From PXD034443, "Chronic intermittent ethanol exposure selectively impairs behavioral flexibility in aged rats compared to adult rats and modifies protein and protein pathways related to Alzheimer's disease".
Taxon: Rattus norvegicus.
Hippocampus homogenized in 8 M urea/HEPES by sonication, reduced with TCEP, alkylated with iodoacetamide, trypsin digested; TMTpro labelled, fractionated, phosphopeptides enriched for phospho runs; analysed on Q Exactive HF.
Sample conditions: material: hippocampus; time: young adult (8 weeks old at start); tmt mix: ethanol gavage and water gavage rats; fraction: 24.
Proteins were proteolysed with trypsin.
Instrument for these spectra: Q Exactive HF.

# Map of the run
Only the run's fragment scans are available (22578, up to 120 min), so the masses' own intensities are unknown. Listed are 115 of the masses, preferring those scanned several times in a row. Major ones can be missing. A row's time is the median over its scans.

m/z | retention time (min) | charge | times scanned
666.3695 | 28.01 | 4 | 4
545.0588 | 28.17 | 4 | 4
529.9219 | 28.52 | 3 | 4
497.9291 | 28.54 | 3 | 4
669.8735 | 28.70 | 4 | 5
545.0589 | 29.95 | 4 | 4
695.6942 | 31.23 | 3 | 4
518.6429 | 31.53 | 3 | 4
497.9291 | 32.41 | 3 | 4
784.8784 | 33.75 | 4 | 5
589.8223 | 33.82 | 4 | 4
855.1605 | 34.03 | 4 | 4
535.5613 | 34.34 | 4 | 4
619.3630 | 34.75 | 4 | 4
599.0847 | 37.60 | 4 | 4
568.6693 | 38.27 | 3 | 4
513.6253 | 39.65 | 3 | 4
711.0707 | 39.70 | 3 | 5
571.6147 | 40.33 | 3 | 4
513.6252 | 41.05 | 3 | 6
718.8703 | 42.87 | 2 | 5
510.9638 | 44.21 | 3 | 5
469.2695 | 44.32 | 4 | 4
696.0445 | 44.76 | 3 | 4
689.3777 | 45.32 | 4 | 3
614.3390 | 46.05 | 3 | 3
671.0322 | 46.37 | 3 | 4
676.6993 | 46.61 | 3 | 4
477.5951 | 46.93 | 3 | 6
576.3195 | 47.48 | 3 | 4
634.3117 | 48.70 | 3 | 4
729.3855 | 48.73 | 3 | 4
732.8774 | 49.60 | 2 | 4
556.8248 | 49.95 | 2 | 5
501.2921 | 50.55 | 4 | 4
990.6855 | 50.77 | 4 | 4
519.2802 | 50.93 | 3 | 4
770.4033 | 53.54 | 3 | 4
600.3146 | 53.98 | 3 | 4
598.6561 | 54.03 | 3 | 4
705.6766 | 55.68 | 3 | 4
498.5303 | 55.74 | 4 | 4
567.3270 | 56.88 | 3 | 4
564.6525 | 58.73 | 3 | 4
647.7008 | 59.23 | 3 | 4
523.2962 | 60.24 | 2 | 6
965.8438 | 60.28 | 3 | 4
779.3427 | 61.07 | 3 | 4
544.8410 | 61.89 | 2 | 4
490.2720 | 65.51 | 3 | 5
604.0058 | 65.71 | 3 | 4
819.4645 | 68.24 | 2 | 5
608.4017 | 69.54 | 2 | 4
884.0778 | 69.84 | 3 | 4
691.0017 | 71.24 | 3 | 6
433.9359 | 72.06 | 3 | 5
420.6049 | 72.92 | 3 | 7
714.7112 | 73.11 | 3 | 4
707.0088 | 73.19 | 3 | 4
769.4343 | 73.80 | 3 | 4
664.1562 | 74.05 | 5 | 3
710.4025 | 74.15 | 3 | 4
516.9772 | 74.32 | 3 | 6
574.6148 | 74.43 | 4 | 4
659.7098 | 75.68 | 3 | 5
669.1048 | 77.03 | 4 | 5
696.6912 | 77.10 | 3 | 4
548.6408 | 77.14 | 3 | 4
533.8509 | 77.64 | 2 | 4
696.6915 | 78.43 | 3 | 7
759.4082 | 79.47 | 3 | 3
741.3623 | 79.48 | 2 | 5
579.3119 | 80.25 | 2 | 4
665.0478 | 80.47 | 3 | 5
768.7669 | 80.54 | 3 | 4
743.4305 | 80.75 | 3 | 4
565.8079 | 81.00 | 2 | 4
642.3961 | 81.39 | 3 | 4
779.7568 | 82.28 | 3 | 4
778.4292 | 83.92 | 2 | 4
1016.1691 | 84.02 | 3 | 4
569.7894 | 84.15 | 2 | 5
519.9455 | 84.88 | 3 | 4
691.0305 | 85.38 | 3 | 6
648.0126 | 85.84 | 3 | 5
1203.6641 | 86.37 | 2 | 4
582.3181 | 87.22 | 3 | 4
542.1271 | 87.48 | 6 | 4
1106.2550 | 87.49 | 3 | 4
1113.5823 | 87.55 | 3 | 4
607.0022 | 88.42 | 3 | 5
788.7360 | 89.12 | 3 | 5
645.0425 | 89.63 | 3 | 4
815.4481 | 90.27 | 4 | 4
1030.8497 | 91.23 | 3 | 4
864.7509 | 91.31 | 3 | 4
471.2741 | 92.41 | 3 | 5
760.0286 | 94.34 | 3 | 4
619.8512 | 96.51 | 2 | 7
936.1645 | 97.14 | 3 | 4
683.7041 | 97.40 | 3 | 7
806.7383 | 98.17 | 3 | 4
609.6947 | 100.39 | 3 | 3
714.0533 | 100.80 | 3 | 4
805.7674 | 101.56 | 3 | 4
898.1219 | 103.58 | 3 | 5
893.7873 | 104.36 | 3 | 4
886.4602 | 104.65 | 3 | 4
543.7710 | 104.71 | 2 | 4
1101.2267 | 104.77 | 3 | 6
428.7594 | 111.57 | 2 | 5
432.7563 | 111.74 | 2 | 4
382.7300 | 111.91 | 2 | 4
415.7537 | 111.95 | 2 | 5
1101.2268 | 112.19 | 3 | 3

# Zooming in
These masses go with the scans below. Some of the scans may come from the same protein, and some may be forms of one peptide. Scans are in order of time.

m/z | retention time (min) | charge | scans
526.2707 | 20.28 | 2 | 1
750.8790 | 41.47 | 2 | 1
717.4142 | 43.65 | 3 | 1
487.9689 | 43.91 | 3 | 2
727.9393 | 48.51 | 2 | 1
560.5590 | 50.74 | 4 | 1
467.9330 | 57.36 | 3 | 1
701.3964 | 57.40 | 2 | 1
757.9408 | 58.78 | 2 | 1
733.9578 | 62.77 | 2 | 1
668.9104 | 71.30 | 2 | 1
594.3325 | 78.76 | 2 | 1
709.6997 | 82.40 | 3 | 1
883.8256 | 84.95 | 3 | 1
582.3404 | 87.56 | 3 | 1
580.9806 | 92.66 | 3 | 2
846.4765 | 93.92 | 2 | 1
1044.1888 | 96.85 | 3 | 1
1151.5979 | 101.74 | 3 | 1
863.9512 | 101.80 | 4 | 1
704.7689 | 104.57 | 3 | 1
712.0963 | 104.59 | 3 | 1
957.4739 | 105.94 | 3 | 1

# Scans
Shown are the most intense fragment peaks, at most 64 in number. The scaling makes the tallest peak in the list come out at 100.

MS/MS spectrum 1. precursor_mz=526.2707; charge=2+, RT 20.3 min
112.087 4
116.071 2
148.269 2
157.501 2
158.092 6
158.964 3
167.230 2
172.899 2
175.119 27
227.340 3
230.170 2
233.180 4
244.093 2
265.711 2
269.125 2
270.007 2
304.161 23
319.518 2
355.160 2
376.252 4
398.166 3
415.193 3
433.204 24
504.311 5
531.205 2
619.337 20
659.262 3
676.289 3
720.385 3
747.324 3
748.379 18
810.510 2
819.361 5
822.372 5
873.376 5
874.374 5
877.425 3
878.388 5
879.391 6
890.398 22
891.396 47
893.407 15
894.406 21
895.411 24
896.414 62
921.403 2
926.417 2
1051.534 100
Peak annotations:
112.087	imm(R-NH3)
158.092	y1-NH3
175.119	y1
244.093	GAD internal
304.161	y2
376.252	b1
415.193	y3-H2O
433.204	y3
504.311	b3
531.205	y4-NH3
619.337	b4
659.262	y6-NH3
676.289	y6
720.385	a5
748.379	b5
877.425	b6
1051.534	prec
First choice: (+304.21)-AGADEER
Match probability: 0.98
From: T-complex protein 1 subunit beta (Cct2, Q5XIM9)

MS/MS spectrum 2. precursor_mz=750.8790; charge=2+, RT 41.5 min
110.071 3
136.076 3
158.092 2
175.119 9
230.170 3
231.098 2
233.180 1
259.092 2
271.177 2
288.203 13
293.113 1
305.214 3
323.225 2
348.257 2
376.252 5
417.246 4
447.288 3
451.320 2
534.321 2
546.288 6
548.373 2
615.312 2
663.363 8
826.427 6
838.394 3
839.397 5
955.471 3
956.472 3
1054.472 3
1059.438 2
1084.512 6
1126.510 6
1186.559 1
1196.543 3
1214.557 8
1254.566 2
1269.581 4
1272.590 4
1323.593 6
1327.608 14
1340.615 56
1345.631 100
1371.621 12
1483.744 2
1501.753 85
Peak annotations:
136.076	imm(Y)
158.092	y1-NH3
175.119	y1
271.177	y2-NH3
288.203	y2
305.214	intact tag
348.257	a1
376.252	b1
417.246	y3
447.288	b2
534.321	b3
546.288	y4
663.363	b4
826.427	b5
838.394	y6
955.471	b6
1054.472	y8
1084.512	b7
First choice: (+304.21)-AASEYEEEIR
Match probability: 0.99
From: Sarcolemmal membrane-associated protein (Slmap, P0C219)

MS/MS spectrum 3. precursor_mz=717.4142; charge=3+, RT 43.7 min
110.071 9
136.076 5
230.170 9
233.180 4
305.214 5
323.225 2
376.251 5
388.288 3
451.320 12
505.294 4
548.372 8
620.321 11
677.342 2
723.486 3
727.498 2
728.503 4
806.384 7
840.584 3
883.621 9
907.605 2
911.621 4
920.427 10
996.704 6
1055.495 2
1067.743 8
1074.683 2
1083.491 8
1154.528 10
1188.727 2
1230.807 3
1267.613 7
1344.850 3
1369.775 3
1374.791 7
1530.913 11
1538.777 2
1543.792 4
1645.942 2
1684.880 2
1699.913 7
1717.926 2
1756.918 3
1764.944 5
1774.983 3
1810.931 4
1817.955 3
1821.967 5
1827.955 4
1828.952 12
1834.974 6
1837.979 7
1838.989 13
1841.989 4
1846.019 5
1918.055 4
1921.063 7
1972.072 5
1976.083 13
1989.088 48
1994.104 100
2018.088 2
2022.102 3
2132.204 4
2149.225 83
Peak annotations:
136.076	imm(Y)
305.214	intact tag
376.251	b1
451.320	y1
505.294	b2
620.321	b3
677.342	b4
806.384	b5
883.621	y2
920.427	b6
996.704	y3
1055.495	a7
1067.743	y4
1083.491	b7
1154.528	b8
1230.807	y5
1267.613	b9
1344.850	y6
1530.913	y8
1645.942	y9
1699.913	b10
1774.983	y10
First choice: (+304.21)-AEDGENYAIK(+304.21)K(+304.21)
Match probability: 0.99
From: Tubulin-specific chaperone A (Tbca, Q6PEC1)

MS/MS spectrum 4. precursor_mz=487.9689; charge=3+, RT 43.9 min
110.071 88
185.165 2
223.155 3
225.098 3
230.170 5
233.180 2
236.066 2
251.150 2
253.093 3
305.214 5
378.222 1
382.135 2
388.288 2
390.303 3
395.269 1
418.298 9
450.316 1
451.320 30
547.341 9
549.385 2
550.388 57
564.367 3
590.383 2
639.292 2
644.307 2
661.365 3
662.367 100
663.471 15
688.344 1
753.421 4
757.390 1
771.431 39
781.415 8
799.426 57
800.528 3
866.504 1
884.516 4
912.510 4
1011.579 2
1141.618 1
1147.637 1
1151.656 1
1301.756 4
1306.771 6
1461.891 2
Peak annotations:
110.071	imm(H)
223.155	HI-CO internal
225.098	DH-CO internal
251.150	HI internal
253.093	DH internal
305.214	intact tag
382.135	EDH internal
390.303	a1
418.298	b1
451.320	y1
547.341	b2
550.388	y2
662.367	b3
663.471	y3
771.431	a4
781.415	b4-H2O
799.426	b4
800.528	y4
884.516	a5
912.510	b5
1011.579	b6
1461.891	prec
First choice: (+304.21)-IEDHIVK(+304.21)
Match probability: 0.99
From: Insulin-degrading enzyme (Ide, P35559)

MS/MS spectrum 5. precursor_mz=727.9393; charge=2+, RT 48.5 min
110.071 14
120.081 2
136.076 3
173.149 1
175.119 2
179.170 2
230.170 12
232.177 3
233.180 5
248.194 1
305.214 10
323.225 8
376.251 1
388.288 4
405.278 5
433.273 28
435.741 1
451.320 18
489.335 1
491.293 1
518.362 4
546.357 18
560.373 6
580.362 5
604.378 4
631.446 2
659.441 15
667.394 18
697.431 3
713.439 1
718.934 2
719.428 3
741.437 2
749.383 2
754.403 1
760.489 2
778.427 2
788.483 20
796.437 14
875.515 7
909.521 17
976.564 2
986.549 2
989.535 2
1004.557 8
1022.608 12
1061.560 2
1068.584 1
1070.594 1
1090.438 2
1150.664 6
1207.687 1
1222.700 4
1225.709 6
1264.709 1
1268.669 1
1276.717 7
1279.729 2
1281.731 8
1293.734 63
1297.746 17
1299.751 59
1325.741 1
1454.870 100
Peak annotations:
305.214	intact tag
405.278	a1
433.273	b1
451.320	y1
518.362	a2
546.357	b2
580.362	y2
631.446	a3
659.441	b3
667.394	y3
718.934	prec-H2O++
719.428	prec-NH3++
760.489	a4
778.427	y4-H2O
788.483	b4
796.437	y4
875.515	b5
909.521	y5
976.564	a6
986.549	b6-H2O
1004.557	b6
1022.608	y6
1454.870	prec
First choice: (+304.21)-QILESEK(+304.21)
Match probability: 0.99
From: Tubulin-specific chaperone A (Tbca, Q6PEC1)

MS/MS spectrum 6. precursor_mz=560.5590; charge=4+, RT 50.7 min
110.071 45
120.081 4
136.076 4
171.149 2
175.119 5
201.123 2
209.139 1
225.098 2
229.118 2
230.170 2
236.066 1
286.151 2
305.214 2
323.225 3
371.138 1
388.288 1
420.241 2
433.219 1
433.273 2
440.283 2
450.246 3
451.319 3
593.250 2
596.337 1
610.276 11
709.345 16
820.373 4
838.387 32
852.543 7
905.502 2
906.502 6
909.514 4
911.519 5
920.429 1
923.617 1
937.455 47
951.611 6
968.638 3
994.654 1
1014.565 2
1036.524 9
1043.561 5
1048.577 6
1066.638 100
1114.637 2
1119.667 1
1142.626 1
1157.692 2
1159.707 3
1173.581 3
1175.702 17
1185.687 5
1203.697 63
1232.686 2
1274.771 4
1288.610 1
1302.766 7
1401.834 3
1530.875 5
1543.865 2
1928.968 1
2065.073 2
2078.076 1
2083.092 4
Peak annotations:
110.071	imm(H)
120.081	imm(F)
175.119	y1
201.123	VE-CO internal
229.118	VE internal
286.151	y2-NH3
305.214	intact tag
420.241	b1
433.219	y3-NH3
450.246	y3
593.250	y4-NH3
610.276	y4
709.345	y5
820.373	y6-H2O
838.387	y6
852.543	b2
920.429	y7-NH3
923.617	a3
937.455	y7
951.611	b3
1036.524	y8
1066.638	b4
1173.581	y9
1175.702	a5
1185.687	b5-H2O
1203.697	b5
1274.771	a6
1288.610	y10
1302.766	b6
1401.834	b7
1530.875	b8
First choice: (+304.21)-DK(+304.21)VDHVVEVC(+57.02)FQR
Match probability: 0.99
From: Cullin-4A (Cul4a, B2RYJ3)

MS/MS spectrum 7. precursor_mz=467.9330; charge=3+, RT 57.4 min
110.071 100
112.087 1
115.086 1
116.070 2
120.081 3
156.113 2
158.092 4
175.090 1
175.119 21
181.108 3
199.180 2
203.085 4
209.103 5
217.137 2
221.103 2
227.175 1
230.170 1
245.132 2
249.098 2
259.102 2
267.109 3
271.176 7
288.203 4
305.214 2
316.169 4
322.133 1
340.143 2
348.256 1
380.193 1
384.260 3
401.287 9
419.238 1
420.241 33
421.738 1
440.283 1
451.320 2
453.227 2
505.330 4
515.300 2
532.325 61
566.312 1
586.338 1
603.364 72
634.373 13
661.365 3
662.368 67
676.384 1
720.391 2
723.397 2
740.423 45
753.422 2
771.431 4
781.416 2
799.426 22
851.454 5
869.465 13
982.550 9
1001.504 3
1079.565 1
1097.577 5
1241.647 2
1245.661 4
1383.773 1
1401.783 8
Peak annotations:
110.071	imm(H)
112.087	imm(R-NH3)
158.092	y1-NH3
175.090	AM-CO internal
175.119	y1
181.108	HA-CO internal
199.180	LL-CO internal
203.085	AM internal
209.103	HA internal
217.137	ML-CO internal
227.175	LL internal
245.132	ML internal
249.098	EH-H2O internal
267.109	EH internal
271.176	y2-NH3
288.203	y2
305.214	intact tag
316.169	AML internal
340.143	HAM internal
380.193	LEH internal
384.260	y3-NH3
401.287	y3
420.241	b1
453.227	HAML internal
505.330	a2
515.300	y4-NH3
532.325	y4
586.338	y5-NH3
603.364	y5
634.373	a3
662.368	b3
723.397	y6-NH3
740.423	y6
771.431	a4
781.416	b4-H2O
799.426	b4
851.454	y7-H2O
869.465	y7
982.550	y8
1001.504	b6
1401.783	prec
First choice: (+304.21)-DLEHAMLLR
Match probability: 0.99
From: Serine/threonine-protein kinase TAO1 (Taok1, O88664)

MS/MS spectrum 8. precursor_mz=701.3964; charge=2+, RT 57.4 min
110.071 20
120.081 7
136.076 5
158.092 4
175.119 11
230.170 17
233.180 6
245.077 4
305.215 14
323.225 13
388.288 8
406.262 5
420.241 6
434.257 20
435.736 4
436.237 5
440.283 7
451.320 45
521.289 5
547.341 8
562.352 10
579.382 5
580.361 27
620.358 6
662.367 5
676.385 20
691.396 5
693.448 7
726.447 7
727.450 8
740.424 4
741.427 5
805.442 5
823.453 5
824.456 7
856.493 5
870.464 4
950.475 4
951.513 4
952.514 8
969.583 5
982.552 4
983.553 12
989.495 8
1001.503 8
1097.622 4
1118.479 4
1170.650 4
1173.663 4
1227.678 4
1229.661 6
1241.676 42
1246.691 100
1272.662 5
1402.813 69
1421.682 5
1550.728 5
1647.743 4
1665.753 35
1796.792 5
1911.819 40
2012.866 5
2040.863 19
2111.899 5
The same neutral mass as scan 7, at another charge and at about the same time. The peaks in common include scan 7's b1, b3, b6, y1, y6 and y8.
Peak annotations:
110.071	imm(H)
158.092	y1-NH3
175.119	y1
305.215	intact tag
420.241	b1
435.736	b5++
662.367	b3
740.424	y6
870.464	b5
982.552	y8
1001.503	b6
1227.678	b8
First choice: (+304.21)-DLEHAMLLR
Match probability: 0.90
From: Serine/threonine-protein kinase TAO1 (Taok1, O88664)

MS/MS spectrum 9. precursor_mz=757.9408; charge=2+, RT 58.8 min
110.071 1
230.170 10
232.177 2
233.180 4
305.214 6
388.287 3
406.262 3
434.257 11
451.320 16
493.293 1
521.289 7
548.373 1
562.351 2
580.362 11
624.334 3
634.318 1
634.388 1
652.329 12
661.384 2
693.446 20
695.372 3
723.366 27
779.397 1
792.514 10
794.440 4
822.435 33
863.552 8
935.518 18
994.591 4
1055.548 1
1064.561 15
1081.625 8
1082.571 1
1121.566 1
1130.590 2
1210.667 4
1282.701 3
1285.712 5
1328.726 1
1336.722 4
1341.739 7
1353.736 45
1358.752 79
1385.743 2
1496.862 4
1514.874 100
Peak annotations:
305.214	intact tag
406.262	a1
434.257	b1
451.320	y1
493.293	a2
521.289	b2
562.351	y2-H2O
580.362	y2
624.334	a3
634.318	b3-H2O
652.329	b3
693.446	y3
695.372	a4
723.366	b4
792.514	y4
794.440	a5
822.435	b5
863.552	y5
935.518	b6
994.591	y6
1064.561	b7
1081.625	y7
1514.874	prec
First choice: (+304.21)-ESMAVLEK(+304.21)
Match probability: 0.99
From: Calcium binding protein 39 (Cab39, D3ZJ77)

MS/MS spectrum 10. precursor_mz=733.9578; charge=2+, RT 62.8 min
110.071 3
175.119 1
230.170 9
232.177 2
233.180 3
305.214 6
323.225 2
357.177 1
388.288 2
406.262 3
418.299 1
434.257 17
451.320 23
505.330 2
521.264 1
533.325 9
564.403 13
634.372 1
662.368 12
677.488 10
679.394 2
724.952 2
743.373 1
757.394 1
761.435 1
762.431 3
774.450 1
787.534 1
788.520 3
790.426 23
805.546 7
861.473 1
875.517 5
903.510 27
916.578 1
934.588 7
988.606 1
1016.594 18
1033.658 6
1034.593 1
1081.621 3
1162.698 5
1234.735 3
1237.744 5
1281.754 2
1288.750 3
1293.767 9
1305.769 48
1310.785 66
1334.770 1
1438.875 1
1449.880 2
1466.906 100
Peak annotations:
305.214	intact tag
357.177	VEQ internal
406.262	a1
434.257	b1
451.320	y1
505.330	a2
533.325	b2
564.403	y2
634.372	a3
662.368	b3
677.488	y3
724.952	prec-H2O++
762.431	a4
787.534	y4-H2O
788.520	y4-NH3
790.426	b4
805.546	y4
875.517	a5
903.510	b5
916.578	y5-H2O
934.588	y5
1016.594	b6
1033.658	y6
1466.906	prec
First choice: (+304.21)-EVEQLIK(+304.21)
Match probability: 0.99
From: Proteasome subunit alpha type-4 (Psma4, P21670)

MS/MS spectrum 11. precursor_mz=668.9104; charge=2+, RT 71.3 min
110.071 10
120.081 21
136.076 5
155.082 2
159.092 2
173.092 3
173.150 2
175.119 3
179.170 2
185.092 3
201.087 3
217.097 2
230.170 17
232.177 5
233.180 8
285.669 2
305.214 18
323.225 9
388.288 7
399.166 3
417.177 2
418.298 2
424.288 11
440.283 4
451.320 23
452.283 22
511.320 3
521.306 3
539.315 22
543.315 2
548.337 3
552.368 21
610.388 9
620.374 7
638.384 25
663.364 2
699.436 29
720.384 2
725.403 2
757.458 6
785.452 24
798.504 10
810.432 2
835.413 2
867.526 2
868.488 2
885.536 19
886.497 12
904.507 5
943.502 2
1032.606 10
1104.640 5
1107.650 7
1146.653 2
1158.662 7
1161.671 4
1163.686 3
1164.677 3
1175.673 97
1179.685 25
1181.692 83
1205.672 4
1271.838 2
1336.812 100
Peak annotations: none
First choice: none found

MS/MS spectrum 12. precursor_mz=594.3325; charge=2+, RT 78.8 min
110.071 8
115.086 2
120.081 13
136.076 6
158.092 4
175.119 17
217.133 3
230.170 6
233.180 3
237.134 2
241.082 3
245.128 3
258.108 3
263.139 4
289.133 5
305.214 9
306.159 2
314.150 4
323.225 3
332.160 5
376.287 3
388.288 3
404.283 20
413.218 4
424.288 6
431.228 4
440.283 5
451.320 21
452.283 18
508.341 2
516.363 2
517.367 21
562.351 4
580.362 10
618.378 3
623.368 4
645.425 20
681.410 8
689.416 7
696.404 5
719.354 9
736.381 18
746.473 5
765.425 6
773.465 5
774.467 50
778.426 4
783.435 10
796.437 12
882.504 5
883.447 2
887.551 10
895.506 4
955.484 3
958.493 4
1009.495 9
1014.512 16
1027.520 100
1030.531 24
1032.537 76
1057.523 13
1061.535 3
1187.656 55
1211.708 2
Peak annotations:
120.081	imm(F)
158.092	y1-NH3
175.119	y1
289.133	y2-NH3
305.214	intact tag
306.159	y2
424.288	a1
452.283	b1
696.404	b3
719.354	y6-NH3
736.381	y6
765.425	b4-H2O
783.435	b4
882.504	b5
1187.656	prec
First choice: (+304.21)-FPFSVMR
Match probability: 0.99
From: Rhomboid domain containing 2 (Rhbdd2, D3ZQG3)
Likely co-fragmented peptide: (+304.21)-VIQELVDTEK(+304.21)/3 at m/z 594.69, with y1 451.320, b2 517.367, y2 580.362, b3 645.425, y3 681.410, b4 774.467, y4 796.437, b5 887.551, y5 895.506

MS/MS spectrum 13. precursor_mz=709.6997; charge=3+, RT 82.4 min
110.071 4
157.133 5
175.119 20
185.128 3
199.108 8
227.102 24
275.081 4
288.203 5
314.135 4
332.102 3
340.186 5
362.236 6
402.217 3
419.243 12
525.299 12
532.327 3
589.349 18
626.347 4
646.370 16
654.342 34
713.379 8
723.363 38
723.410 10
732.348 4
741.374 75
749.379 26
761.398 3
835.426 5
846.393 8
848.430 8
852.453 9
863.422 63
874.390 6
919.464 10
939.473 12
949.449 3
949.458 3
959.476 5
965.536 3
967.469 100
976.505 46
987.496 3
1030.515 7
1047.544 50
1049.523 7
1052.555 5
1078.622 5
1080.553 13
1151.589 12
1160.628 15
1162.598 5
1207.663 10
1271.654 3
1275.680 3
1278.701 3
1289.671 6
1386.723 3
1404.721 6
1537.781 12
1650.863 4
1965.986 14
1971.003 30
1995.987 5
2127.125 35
Peak annotations:
157.133	IA-CO internal
175.119	y1
185.128	IA internal
199.108	PE-CO internal
227.102	PE internal
275.081	NC(+57.02) internal
288.203	y2
314.135	ESP internal
332.102	NC(+57.02)G internal
340.186	PEI internal
362.236	b1
402.217	y3-NH3
419.243	y3
525.299	b2
532.327	y4
589.349	y5
626.347	a3
654.342	b3
713.379	a4
723.363	b4-H2O
732.348	y6-NH3
741.374	b4
749.379	y6
846.393	y7-NH3
863.422	y7
939.473	a6
949.458	b6-H2O
959.476	y8-NH3
967.469	b6
976.505	y8
1030.515	y9-NH3
1047.544	y9
1052.555	a7
1080.553	b7
1151.589	b8
1160.628	y10
1271.654	y11-H2O
1289.671	y11
1386.723	y12
First choice: (+304.21)-GYESPEIALNC(+57.02)GIMLR
Match probability: 0.99
From: Calcium binding protein 39 (Cab39, D3ZJ77)
Likely co-fragmented peptide: (+304.21)-RFDEILEASDGIMVAR/3 at m/z 709.38, with y6 646.370, b3 723.410, y7 761.398, y8 848.430, b4 852.453, y9 919.464, b5 965.536, b6 1078.622, b7 1207.663, b8 1278.701, b11 1537.781, b12 1650.863

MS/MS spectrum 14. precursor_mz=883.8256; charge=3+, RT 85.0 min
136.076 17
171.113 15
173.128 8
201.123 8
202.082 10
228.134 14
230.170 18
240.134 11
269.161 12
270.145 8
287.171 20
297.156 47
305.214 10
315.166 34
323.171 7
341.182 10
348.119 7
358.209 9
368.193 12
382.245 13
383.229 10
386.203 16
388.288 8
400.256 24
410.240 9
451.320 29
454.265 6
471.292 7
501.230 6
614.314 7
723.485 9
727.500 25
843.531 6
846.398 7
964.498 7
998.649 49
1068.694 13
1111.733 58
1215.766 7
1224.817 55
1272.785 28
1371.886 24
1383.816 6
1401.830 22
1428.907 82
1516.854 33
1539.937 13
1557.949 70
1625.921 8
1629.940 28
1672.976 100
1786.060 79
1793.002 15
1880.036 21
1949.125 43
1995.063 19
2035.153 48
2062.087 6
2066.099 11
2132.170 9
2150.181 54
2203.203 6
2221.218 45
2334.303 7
Peak annotations:
136.076	imm(Y)
171.113	b2
173.128	SL-CO internal
201.123	SL internal
202.082	GGS internal
228.134	b3
287.171	a4
297.156	b4-H2O
305.214	intact tag
315.166	b4
410.240	b5-H2O
451.320	y1
614.314	b7
846.398	b9-H2O
998.649	y3
1111.733	y4
1224.817	y5
1371.886	y6
1428.907	y7
1539.937	y8-H2O
1557.949	y8
1672.976	y9
1786.060	y10
1949.125	y11
First choice: LGGSLADSYLDEGFLLDK(+304.21)K(+304.21)
Match probability: 0.99
From: T-complex protein 1 subunit beta (Cct2, Q5XIM9)

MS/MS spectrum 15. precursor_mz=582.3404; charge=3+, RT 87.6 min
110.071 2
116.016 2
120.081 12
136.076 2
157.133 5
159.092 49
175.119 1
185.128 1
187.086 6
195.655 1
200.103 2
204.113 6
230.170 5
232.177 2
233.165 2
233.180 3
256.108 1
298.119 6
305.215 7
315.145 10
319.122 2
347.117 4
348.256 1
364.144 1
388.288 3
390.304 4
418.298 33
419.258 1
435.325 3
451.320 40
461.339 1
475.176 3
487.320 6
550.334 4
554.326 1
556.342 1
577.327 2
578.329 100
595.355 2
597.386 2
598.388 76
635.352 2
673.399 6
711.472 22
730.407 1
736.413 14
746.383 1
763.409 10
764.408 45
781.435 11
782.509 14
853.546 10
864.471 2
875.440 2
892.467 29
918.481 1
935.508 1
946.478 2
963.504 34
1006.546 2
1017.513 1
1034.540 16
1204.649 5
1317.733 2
Peak annotations:
120.081	imm(F)
157.133	AI-CO internal
159.092	imm(W)
185.128	AI internal
200.103	QA internal
305.215	intact tag
315.145	WQ internal
319.122	C(+57.02)W-CO internal
347.117	C(+57.02)W internal
390.304	a1
418.298	b1
451.320	y1
475.176	C(+57.02)WQ internal
550.334	a2
578.329	b2
598.388	y2
711.472	y3
736.413	a3
764.408	b3
782.509	y4
853.546	y5
864.471	a4
875.440	b4-NH3
892.467	b4
935.508	a5
946.478	b5-NH3
963.504	b5
1006.546	a6
1017.513	b6-NH3
1034.540	b6
First choice: (+304.21)-IC(+57.02)WQAAIFK(+304.21)
Match probability: 0.99
From: Phosphatidylinositol 4-kinase alpha (Pi4ka, O08662)

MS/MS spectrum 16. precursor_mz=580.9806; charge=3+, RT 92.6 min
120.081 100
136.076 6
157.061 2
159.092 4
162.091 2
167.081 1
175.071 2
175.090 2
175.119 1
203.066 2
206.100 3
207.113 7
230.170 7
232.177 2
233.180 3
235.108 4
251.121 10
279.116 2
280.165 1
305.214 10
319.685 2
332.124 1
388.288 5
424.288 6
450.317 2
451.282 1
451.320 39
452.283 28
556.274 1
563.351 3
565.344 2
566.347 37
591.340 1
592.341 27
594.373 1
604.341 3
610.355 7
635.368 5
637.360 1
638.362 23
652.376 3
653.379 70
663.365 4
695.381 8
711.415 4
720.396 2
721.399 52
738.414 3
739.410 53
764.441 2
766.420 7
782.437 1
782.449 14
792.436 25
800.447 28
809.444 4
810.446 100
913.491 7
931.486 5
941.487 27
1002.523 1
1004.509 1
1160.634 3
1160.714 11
Peak annotations:
120.081	imm(F)
159.092	imm(W)
175.071	SD-CO internal
203.066	SD internal
207.113	FS-CO internal
235.108	FS internal
251.121	MF-CO internal
279.116	MF internal
305.214	intact tag
424.288	a1
451.320	y1
452.283	b1
566.347	y2
635.368	y3-H2O
638.362	b2
653.379	y3
711.415	a3
721.399	b3-H2O
739.410	b3
782.437	y4-H2O
782.449	a4
792.436	b4-H2O
800.447	y4
810.446	b4
913.491	a5
931.486	y5
941.487	b5
1002.523	y6
First choice: (+304.21)-FWTAMFSDK(+304.21)
Match probability: 0.99
From: Phosphatidylinositol 4-kinase alpha (Pi4ka, O08662)

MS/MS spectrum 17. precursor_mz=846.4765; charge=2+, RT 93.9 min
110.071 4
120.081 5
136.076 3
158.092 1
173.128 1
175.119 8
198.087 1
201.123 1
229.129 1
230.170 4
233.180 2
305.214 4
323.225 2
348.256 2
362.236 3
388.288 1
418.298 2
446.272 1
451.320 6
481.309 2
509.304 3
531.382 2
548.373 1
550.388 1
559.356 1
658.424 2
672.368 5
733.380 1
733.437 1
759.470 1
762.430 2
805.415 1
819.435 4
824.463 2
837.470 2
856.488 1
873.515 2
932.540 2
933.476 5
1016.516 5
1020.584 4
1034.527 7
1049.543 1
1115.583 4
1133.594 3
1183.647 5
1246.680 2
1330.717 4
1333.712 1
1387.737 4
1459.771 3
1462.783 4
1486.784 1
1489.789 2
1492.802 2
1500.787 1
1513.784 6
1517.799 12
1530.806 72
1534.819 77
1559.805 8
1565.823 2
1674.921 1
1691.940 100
Peak annotations:
120.081	imm(F)
136.076	imm(Y)
158.092	y1-NH3
175.119	y1
229.129	y2-NH3
305.214	intact tag
362.236	b1
446.272	y4
481.309	a2
509.304	b2
559.356	y5
658.424	y6
672.368	b3
759.470	y7
819.435	b4
837.470	prec-H2O++
856.488	y8-NH3
873.515	y8
933.476	b5
1016.516	b6-H2O
1020.584	y9
1034.527	b6
1115.583	b7-H2O
1133.594	b7
1183.647	y10
1246.680	b8
1330.717	y11
1333.712	b9
1691.940	prec
First choice: (+304.21)-GFYFNTVLSLAR
Match probability: 0.99
From: Phosphatidylinositol 4-kinase alpha (Pi4ka, O08662)

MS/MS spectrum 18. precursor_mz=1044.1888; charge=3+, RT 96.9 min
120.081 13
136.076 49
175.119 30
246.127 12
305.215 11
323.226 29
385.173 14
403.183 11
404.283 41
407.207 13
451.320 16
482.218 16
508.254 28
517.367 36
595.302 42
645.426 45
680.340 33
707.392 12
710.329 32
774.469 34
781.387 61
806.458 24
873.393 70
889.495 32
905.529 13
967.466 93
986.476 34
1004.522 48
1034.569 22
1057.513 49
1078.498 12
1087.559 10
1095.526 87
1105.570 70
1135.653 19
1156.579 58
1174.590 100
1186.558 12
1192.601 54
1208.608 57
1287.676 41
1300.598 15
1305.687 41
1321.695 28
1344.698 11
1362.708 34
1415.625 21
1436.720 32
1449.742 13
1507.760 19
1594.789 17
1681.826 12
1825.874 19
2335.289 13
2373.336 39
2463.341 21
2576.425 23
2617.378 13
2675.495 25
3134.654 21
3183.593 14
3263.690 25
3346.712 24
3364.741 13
Peak annotations:
175.119	y1
305.215	intact tag
404.283	b1
407.207	y3
508.254	y4
517.367	b2
645.426	b3
680.340	y6
774.469	b4
781.387	y7
889.495	b5
967.466	y8
1004.522	b6
1078.498	y9-NH3
1087.559	b7-H2O
1095.526	y9
1105.570	b7
1174.590	b8-H2O
1192.601	b8
1208.608	y10
1287.676	b9-H2O
1305.687	b9
1321.695	y11
1344.698	b10-H2O
1362.708	b10
1436.720	y12
1449.742	b11
1507.760	y13
1594.789	y14
1681.826	y15
1825.874	y17
First choice: (+304.21)-VLQEDDTSLGSSSADLLQWTTATTMR
Match probability: 0.99
From: NBAS subunit of NRZ tethering complex (Nbas, F1M0U5)

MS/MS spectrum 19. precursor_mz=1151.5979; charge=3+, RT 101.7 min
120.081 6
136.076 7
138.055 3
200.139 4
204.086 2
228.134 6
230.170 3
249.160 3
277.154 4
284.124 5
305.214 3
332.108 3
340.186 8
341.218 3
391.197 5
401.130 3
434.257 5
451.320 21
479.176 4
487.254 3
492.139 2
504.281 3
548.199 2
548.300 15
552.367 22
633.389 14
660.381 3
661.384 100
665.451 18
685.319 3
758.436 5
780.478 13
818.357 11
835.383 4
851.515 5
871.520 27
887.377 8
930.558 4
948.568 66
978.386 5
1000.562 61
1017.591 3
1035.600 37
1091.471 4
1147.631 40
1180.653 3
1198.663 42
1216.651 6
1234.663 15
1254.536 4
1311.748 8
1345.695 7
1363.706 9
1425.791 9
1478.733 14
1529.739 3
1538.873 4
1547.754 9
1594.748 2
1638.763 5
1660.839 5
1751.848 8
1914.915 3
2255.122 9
Peak annotations:
120.081	imm(F)
136.076	imm(Y)
200.139	NI-CO internal
228.134	NI internal
249.160	LY-CO internal
277.154	LY internal
284.124	PAD internal
305.214	intact tag
332.108	SED internal
340.186	PLE internal
341.218	LNI internal
391.197	YLN internal
434.257	b1
451.320	y1
479.176	FSED internal
487.254	PLEF internal
492.139	SEDC(+57.02) internal
504.281	LYLN internal
548.300	b2
552.367	y2
633.389	a3
661.384	b3
665.451	y3
758.436	b4
780.478	y4
851.515	y5
871.520	b5
930.558	y6-H2O
948.568	y6
1000.562	b6
1017.591	y7-H2O
1035.600	y7
1147.631	b7
1180.653	y8-H2O
1198.663	y8
1216.651	b8-H2O
1234.663	b8
1311.748	y9
1345.695	b9-H2O
1363.706	b9
1425.791	y10
1478.733	b10
1538.873	y11
1638.763	b11
1751.848	b12
1914.915	b13
2255.122	b16
First choice: (+304.21)-ENIPLEFSEDC(+57.02)LYLNIYSPADLTK(+304.21)
Match probability: 0.99
From: Carboxylic ester hydrolase (Ces1c, D3ZGK7)

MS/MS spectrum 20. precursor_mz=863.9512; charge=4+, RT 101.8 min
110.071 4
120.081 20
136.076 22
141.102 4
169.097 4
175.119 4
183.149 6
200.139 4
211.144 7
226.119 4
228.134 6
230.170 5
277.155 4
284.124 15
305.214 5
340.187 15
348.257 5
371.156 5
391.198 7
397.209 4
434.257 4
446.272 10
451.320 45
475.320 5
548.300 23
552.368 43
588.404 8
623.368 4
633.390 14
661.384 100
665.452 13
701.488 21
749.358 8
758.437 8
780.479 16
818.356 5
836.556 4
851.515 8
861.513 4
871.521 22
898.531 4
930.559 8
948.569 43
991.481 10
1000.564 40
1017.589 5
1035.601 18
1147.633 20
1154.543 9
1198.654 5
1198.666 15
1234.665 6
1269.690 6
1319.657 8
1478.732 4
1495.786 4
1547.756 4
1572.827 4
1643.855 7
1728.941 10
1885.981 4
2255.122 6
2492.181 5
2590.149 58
The same neutral mass as scan 19, in a different charge state and at about the same time. Recurring here: scan 19's y1, y2, y3, y4, y5, y6, y7 and y8.
Peak annotations:
120.081	imm(F)
136.076	imm(Y)
141.102	PA-CO internal
169.097	PA internal
183.149	IP-CO internal
200.139	NI-CO internal
211.144	IP internal
228.134	NI internal
277.155	LY internal
284.124	PAD internal
305.214	intact tag
340.187	PLE internal
371.156	SPAD internal
391.198	YLN internal
397.209	PADL internal
434.257	b1
451.320	y1
548.300	b2
552.368	y2
633.390	a3
661.384	b3
665.452	y3
758.437	b4
780.479	y4
851.515	y5
871.521	b5
930.559	y6-H2O
948.569	y6
1000.564	b6
1017.589	y7-H2O
1035.601	y7
1147.633	b7
1198.666	y8
1234.665	b8
1478.732	b10
2255.122	b16
First choice: (+304.21)-ENIPLEFSEDC(+57.02)LYLNIYSPADLTK(+304.21)
Match probability: 0.99
From: Carboxylic ester hydrolase (Ces1c, D3ZGK7)

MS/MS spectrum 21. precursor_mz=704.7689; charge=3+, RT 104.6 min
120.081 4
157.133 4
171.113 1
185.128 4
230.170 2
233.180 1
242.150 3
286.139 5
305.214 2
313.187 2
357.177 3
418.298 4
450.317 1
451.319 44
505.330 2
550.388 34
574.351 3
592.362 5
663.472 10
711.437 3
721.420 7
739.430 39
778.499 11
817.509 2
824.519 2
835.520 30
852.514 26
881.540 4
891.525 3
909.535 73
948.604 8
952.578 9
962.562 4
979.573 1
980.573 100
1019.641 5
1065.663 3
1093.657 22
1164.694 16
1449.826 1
Peak annotations:
120.081	imm(F)
157.133	AI-CO internal
171.113	IG internal
185.128	AI internal
242.150	IGA internal
286.139	IGD internal
305.214	intact tag
313.187	GAIA internal
357.177	AIGD internal
418.298	b1
451.319	y1
505.330	b2
550.388	y2
574.351	b3-H2O
592.362	b3
663.472	y3
711.437	a4
721.420	b4-H2O
739.430	b4
778.499	y4
817.509	y5-H2O
824.519	a5
835.520	y5
852.514	b5
881.540	a6
891.525	b6-H2O
909.535	b6
948.604	y6
952.578	a7
962.562	b7-H2O
980.573	b7
1019.641	y7
1065.663	a8
1093.657	b8
1164.694	b9
1449.826	b12
First choice: (+304.21)-LSSFIGAIAIGDLVK(+304.21)
Match probability: 0.99
From: T-complex protein 1 subunit beta (Cct2, Q5XIM9)

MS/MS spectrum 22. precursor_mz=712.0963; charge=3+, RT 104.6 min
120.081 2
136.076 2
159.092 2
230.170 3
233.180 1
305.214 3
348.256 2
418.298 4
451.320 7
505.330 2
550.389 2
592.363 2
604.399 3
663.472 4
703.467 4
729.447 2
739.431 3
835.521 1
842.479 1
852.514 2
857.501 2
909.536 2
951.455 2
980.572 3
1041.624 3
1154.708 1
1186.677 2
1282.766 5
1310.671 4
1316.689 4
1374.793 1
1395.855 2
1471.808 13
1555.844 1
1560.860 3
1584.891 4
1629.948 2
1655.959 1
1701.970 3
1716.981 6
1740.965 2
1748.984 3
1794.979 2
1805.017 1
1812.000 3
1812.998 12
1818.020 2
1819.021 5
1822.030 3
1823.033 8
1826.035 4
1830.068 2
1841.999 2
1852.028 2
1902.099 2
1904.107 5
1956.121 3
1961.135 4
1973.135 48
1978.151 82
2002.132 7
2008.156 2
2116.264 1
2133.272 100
Relative to scan 21, the neutral mass is about 21.98 Da heavier. Shared peaks include that scan's b3, b4, b5, b6, b7, y1, y2 and y3. Moved by the same mass: scan 21's b12 to 1471.808, y5 to 857.501, y7 to 1041.624.
Peak annotations:
120.081	imm(F)
305.214	intact tag
418.298	b1
451.320	y1
505.330	b2
550.389	y2
592.363	b3
663.472	y3
739.431	b4
852.514	b5
857.501	y5
909.536	b6
980.572	b7
1041.624	y7
1154.708	y8
1282.766	y10
1395.855	y11
1471.808	b12
1584.891	b13
1629.948	y13
1716.981	y14
First choice: (+304.21)-LSSFIGAIAIGDLVK(+304.21) plus a sodium ion in place of a proton (+21.982 Da), site not determined
Match probability: 0.90
From: T-complex protein 1 subunit beta (Cct2, Q5XIM9)

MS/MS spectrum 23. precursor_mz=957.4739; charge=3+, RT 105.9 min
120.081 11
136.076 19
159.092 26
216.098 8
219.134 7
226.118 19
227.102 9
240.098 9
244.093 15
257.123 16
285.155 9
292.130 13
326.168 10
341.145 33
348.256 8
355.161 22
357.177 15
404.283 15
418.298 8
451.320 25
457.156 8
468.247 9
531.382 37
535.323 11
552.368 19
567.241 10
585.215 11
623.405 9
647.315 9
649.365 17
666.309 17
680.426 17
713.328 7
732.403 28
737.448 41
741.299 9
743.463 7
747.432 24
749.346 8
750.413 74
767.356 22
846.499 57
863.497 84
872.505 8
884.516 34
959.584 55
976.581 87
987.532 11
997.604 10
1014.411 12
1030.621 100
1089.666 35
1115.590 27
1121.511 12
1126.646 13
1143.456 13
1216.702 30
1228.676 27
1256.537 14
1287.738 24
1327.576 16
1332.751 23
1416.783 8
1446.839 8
Peak annotations:
136.076	imm(Y)
418.298	b1
531.382	b2
741.299	y5
743.463	b4
872.505	b5
987.532	b6
1014.411	y7
1115.590	b7
1143.456	y8
1228.676	b8
1256.537	y9
1327.576	y10
First choice: (+304.21)-IIPDEDQLMAIALEC(+57.02)IYNC(+57.02)ER
Match probability: 0.90
From: NBAS subunit of NRZ tethering complex (Nbas, F1M0U5)

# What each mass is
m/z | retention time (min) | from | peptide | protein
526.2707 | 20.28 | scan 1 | (+304.21)-AGADEER | Cct2
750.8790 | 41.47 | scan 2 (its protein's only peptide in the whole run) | (+304.21)-AASEYEEEIR | Slmap (rests on one peptide)
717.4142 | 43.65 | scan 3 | (+304.21)-AEDGENYAIK(+304.21)K(+304.21) | Tbca
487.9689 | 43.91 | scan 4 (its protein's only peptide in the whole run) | (+304.21)-IEDHIVK(+304.21) | Ide (rests on one peptide)
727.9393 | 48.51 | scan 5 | (+304.21)-QILESEK(+304.21) | Tbca
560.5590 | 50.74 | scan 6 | (+304.21)-DK(+304.21)VDHVVEVC(+57.02)FQR | Cul4a
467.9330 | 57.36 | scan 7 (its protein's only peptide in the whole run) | (+304.21)-DLEHAMLLR | Taok1 (rests on one peptide)
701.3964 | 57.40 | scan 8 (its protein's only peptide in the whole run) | (+304.21)-DLEHAMLLR | Taok1 (rests on one peptide)
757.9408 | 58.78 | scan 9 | (+304.21)-ESMAVLEK(+304.21) | Cab39
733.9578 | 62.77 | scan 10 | (+304.21)-EVEQLIK(+304.21) | Psma4
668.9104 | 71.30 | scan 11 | unlabelled | -
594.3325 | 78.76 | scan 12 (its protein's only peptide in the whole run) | (+304.21)-FPFSVMR | Rhbdd2 (rests on one peptide)
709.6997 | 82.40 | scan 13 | (+304.21)-GYESPEIALNC(+57.02)GIMLR | Cab39
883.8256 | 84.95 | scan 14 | LGGSLADSYLDEGFLLDK(+304.21)K(+304.21) | Cct2
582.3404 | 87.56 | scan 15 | (+304.21)-IC(+57.02)WQAAIFK(+304.21) | Pi4ka
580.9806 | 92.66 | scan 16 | (+304.21)-FWTAMFSDK(+304.21) | Pi4ka
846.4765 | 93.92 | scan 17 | (+304.21)-GFYFNTVLSLAR | Pi4ka
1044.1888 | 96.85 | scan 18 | (+304.21)-VLQEDDTSLGSSSADLLQWTTATTMR | Nbas
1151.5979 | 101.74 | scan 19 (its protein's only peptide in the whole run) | (+304.21)-ENIPLEFSEDC(+57.02)LYLNIYSPADLTK(+304.21) | Ces1c (rests on one peptide)
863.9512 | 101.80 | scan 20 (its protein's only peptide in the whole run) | (+304.21)-ENIPLEFSEDC(+57.02)LYLNIYSPADLTK(+304.21) | Ces1c (rests on one peptide)
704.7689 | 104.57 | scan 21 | (+304.21)-LSSFIGAIAIGDLVK(+304.21) | Cct2
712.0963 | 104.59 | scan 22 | (+304.21)-LSSFIGAIAIGDLVK(+304.21) with a sodium ion in place of a proton (+21.982 Da) (unlocalised) | Cct2
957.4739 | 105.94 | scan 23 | (+304.21)-IIPDEDQLMAIALEC(+57.02)IYNC(+57.02)ER | Nbas

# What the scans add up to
- Scans 1, 14, 21 and 22: 3 peptides of T-complex protein 1 subunit beta (Cct2, Q5XIM9). These scans cover residues 14-20, 26-40 and 205-223 of its 535 residues.
- Scans 3 and 5: 2 peptides of Tubulin-specific chaperone A (Tbca, Q6PEC1). These scans cover residues 42-52 and 80-86 of its 108 residues.
- Scans 9 and 13: 2 peptides of Calcium binding protein 39 (Cab39, D3ZJ77). These scans cover residues 21-28 and 133-148 of its 341 residues.
- Scans 15, 16 and 17: 3 peptides of Phosphatidylinositol 4-kinase alpha (Pi4ka, O08662). These scans cover residues 23-34, 1404-1412 and 1836-1844 of its 2096 residues.
- Scans 18 and 23: 2 peptides of NBAS subunit of NRZ tethering complex (Nbas, F1M0U5). These scans cover residues 1018-1038 and 1424-1449 of its 2393 residues.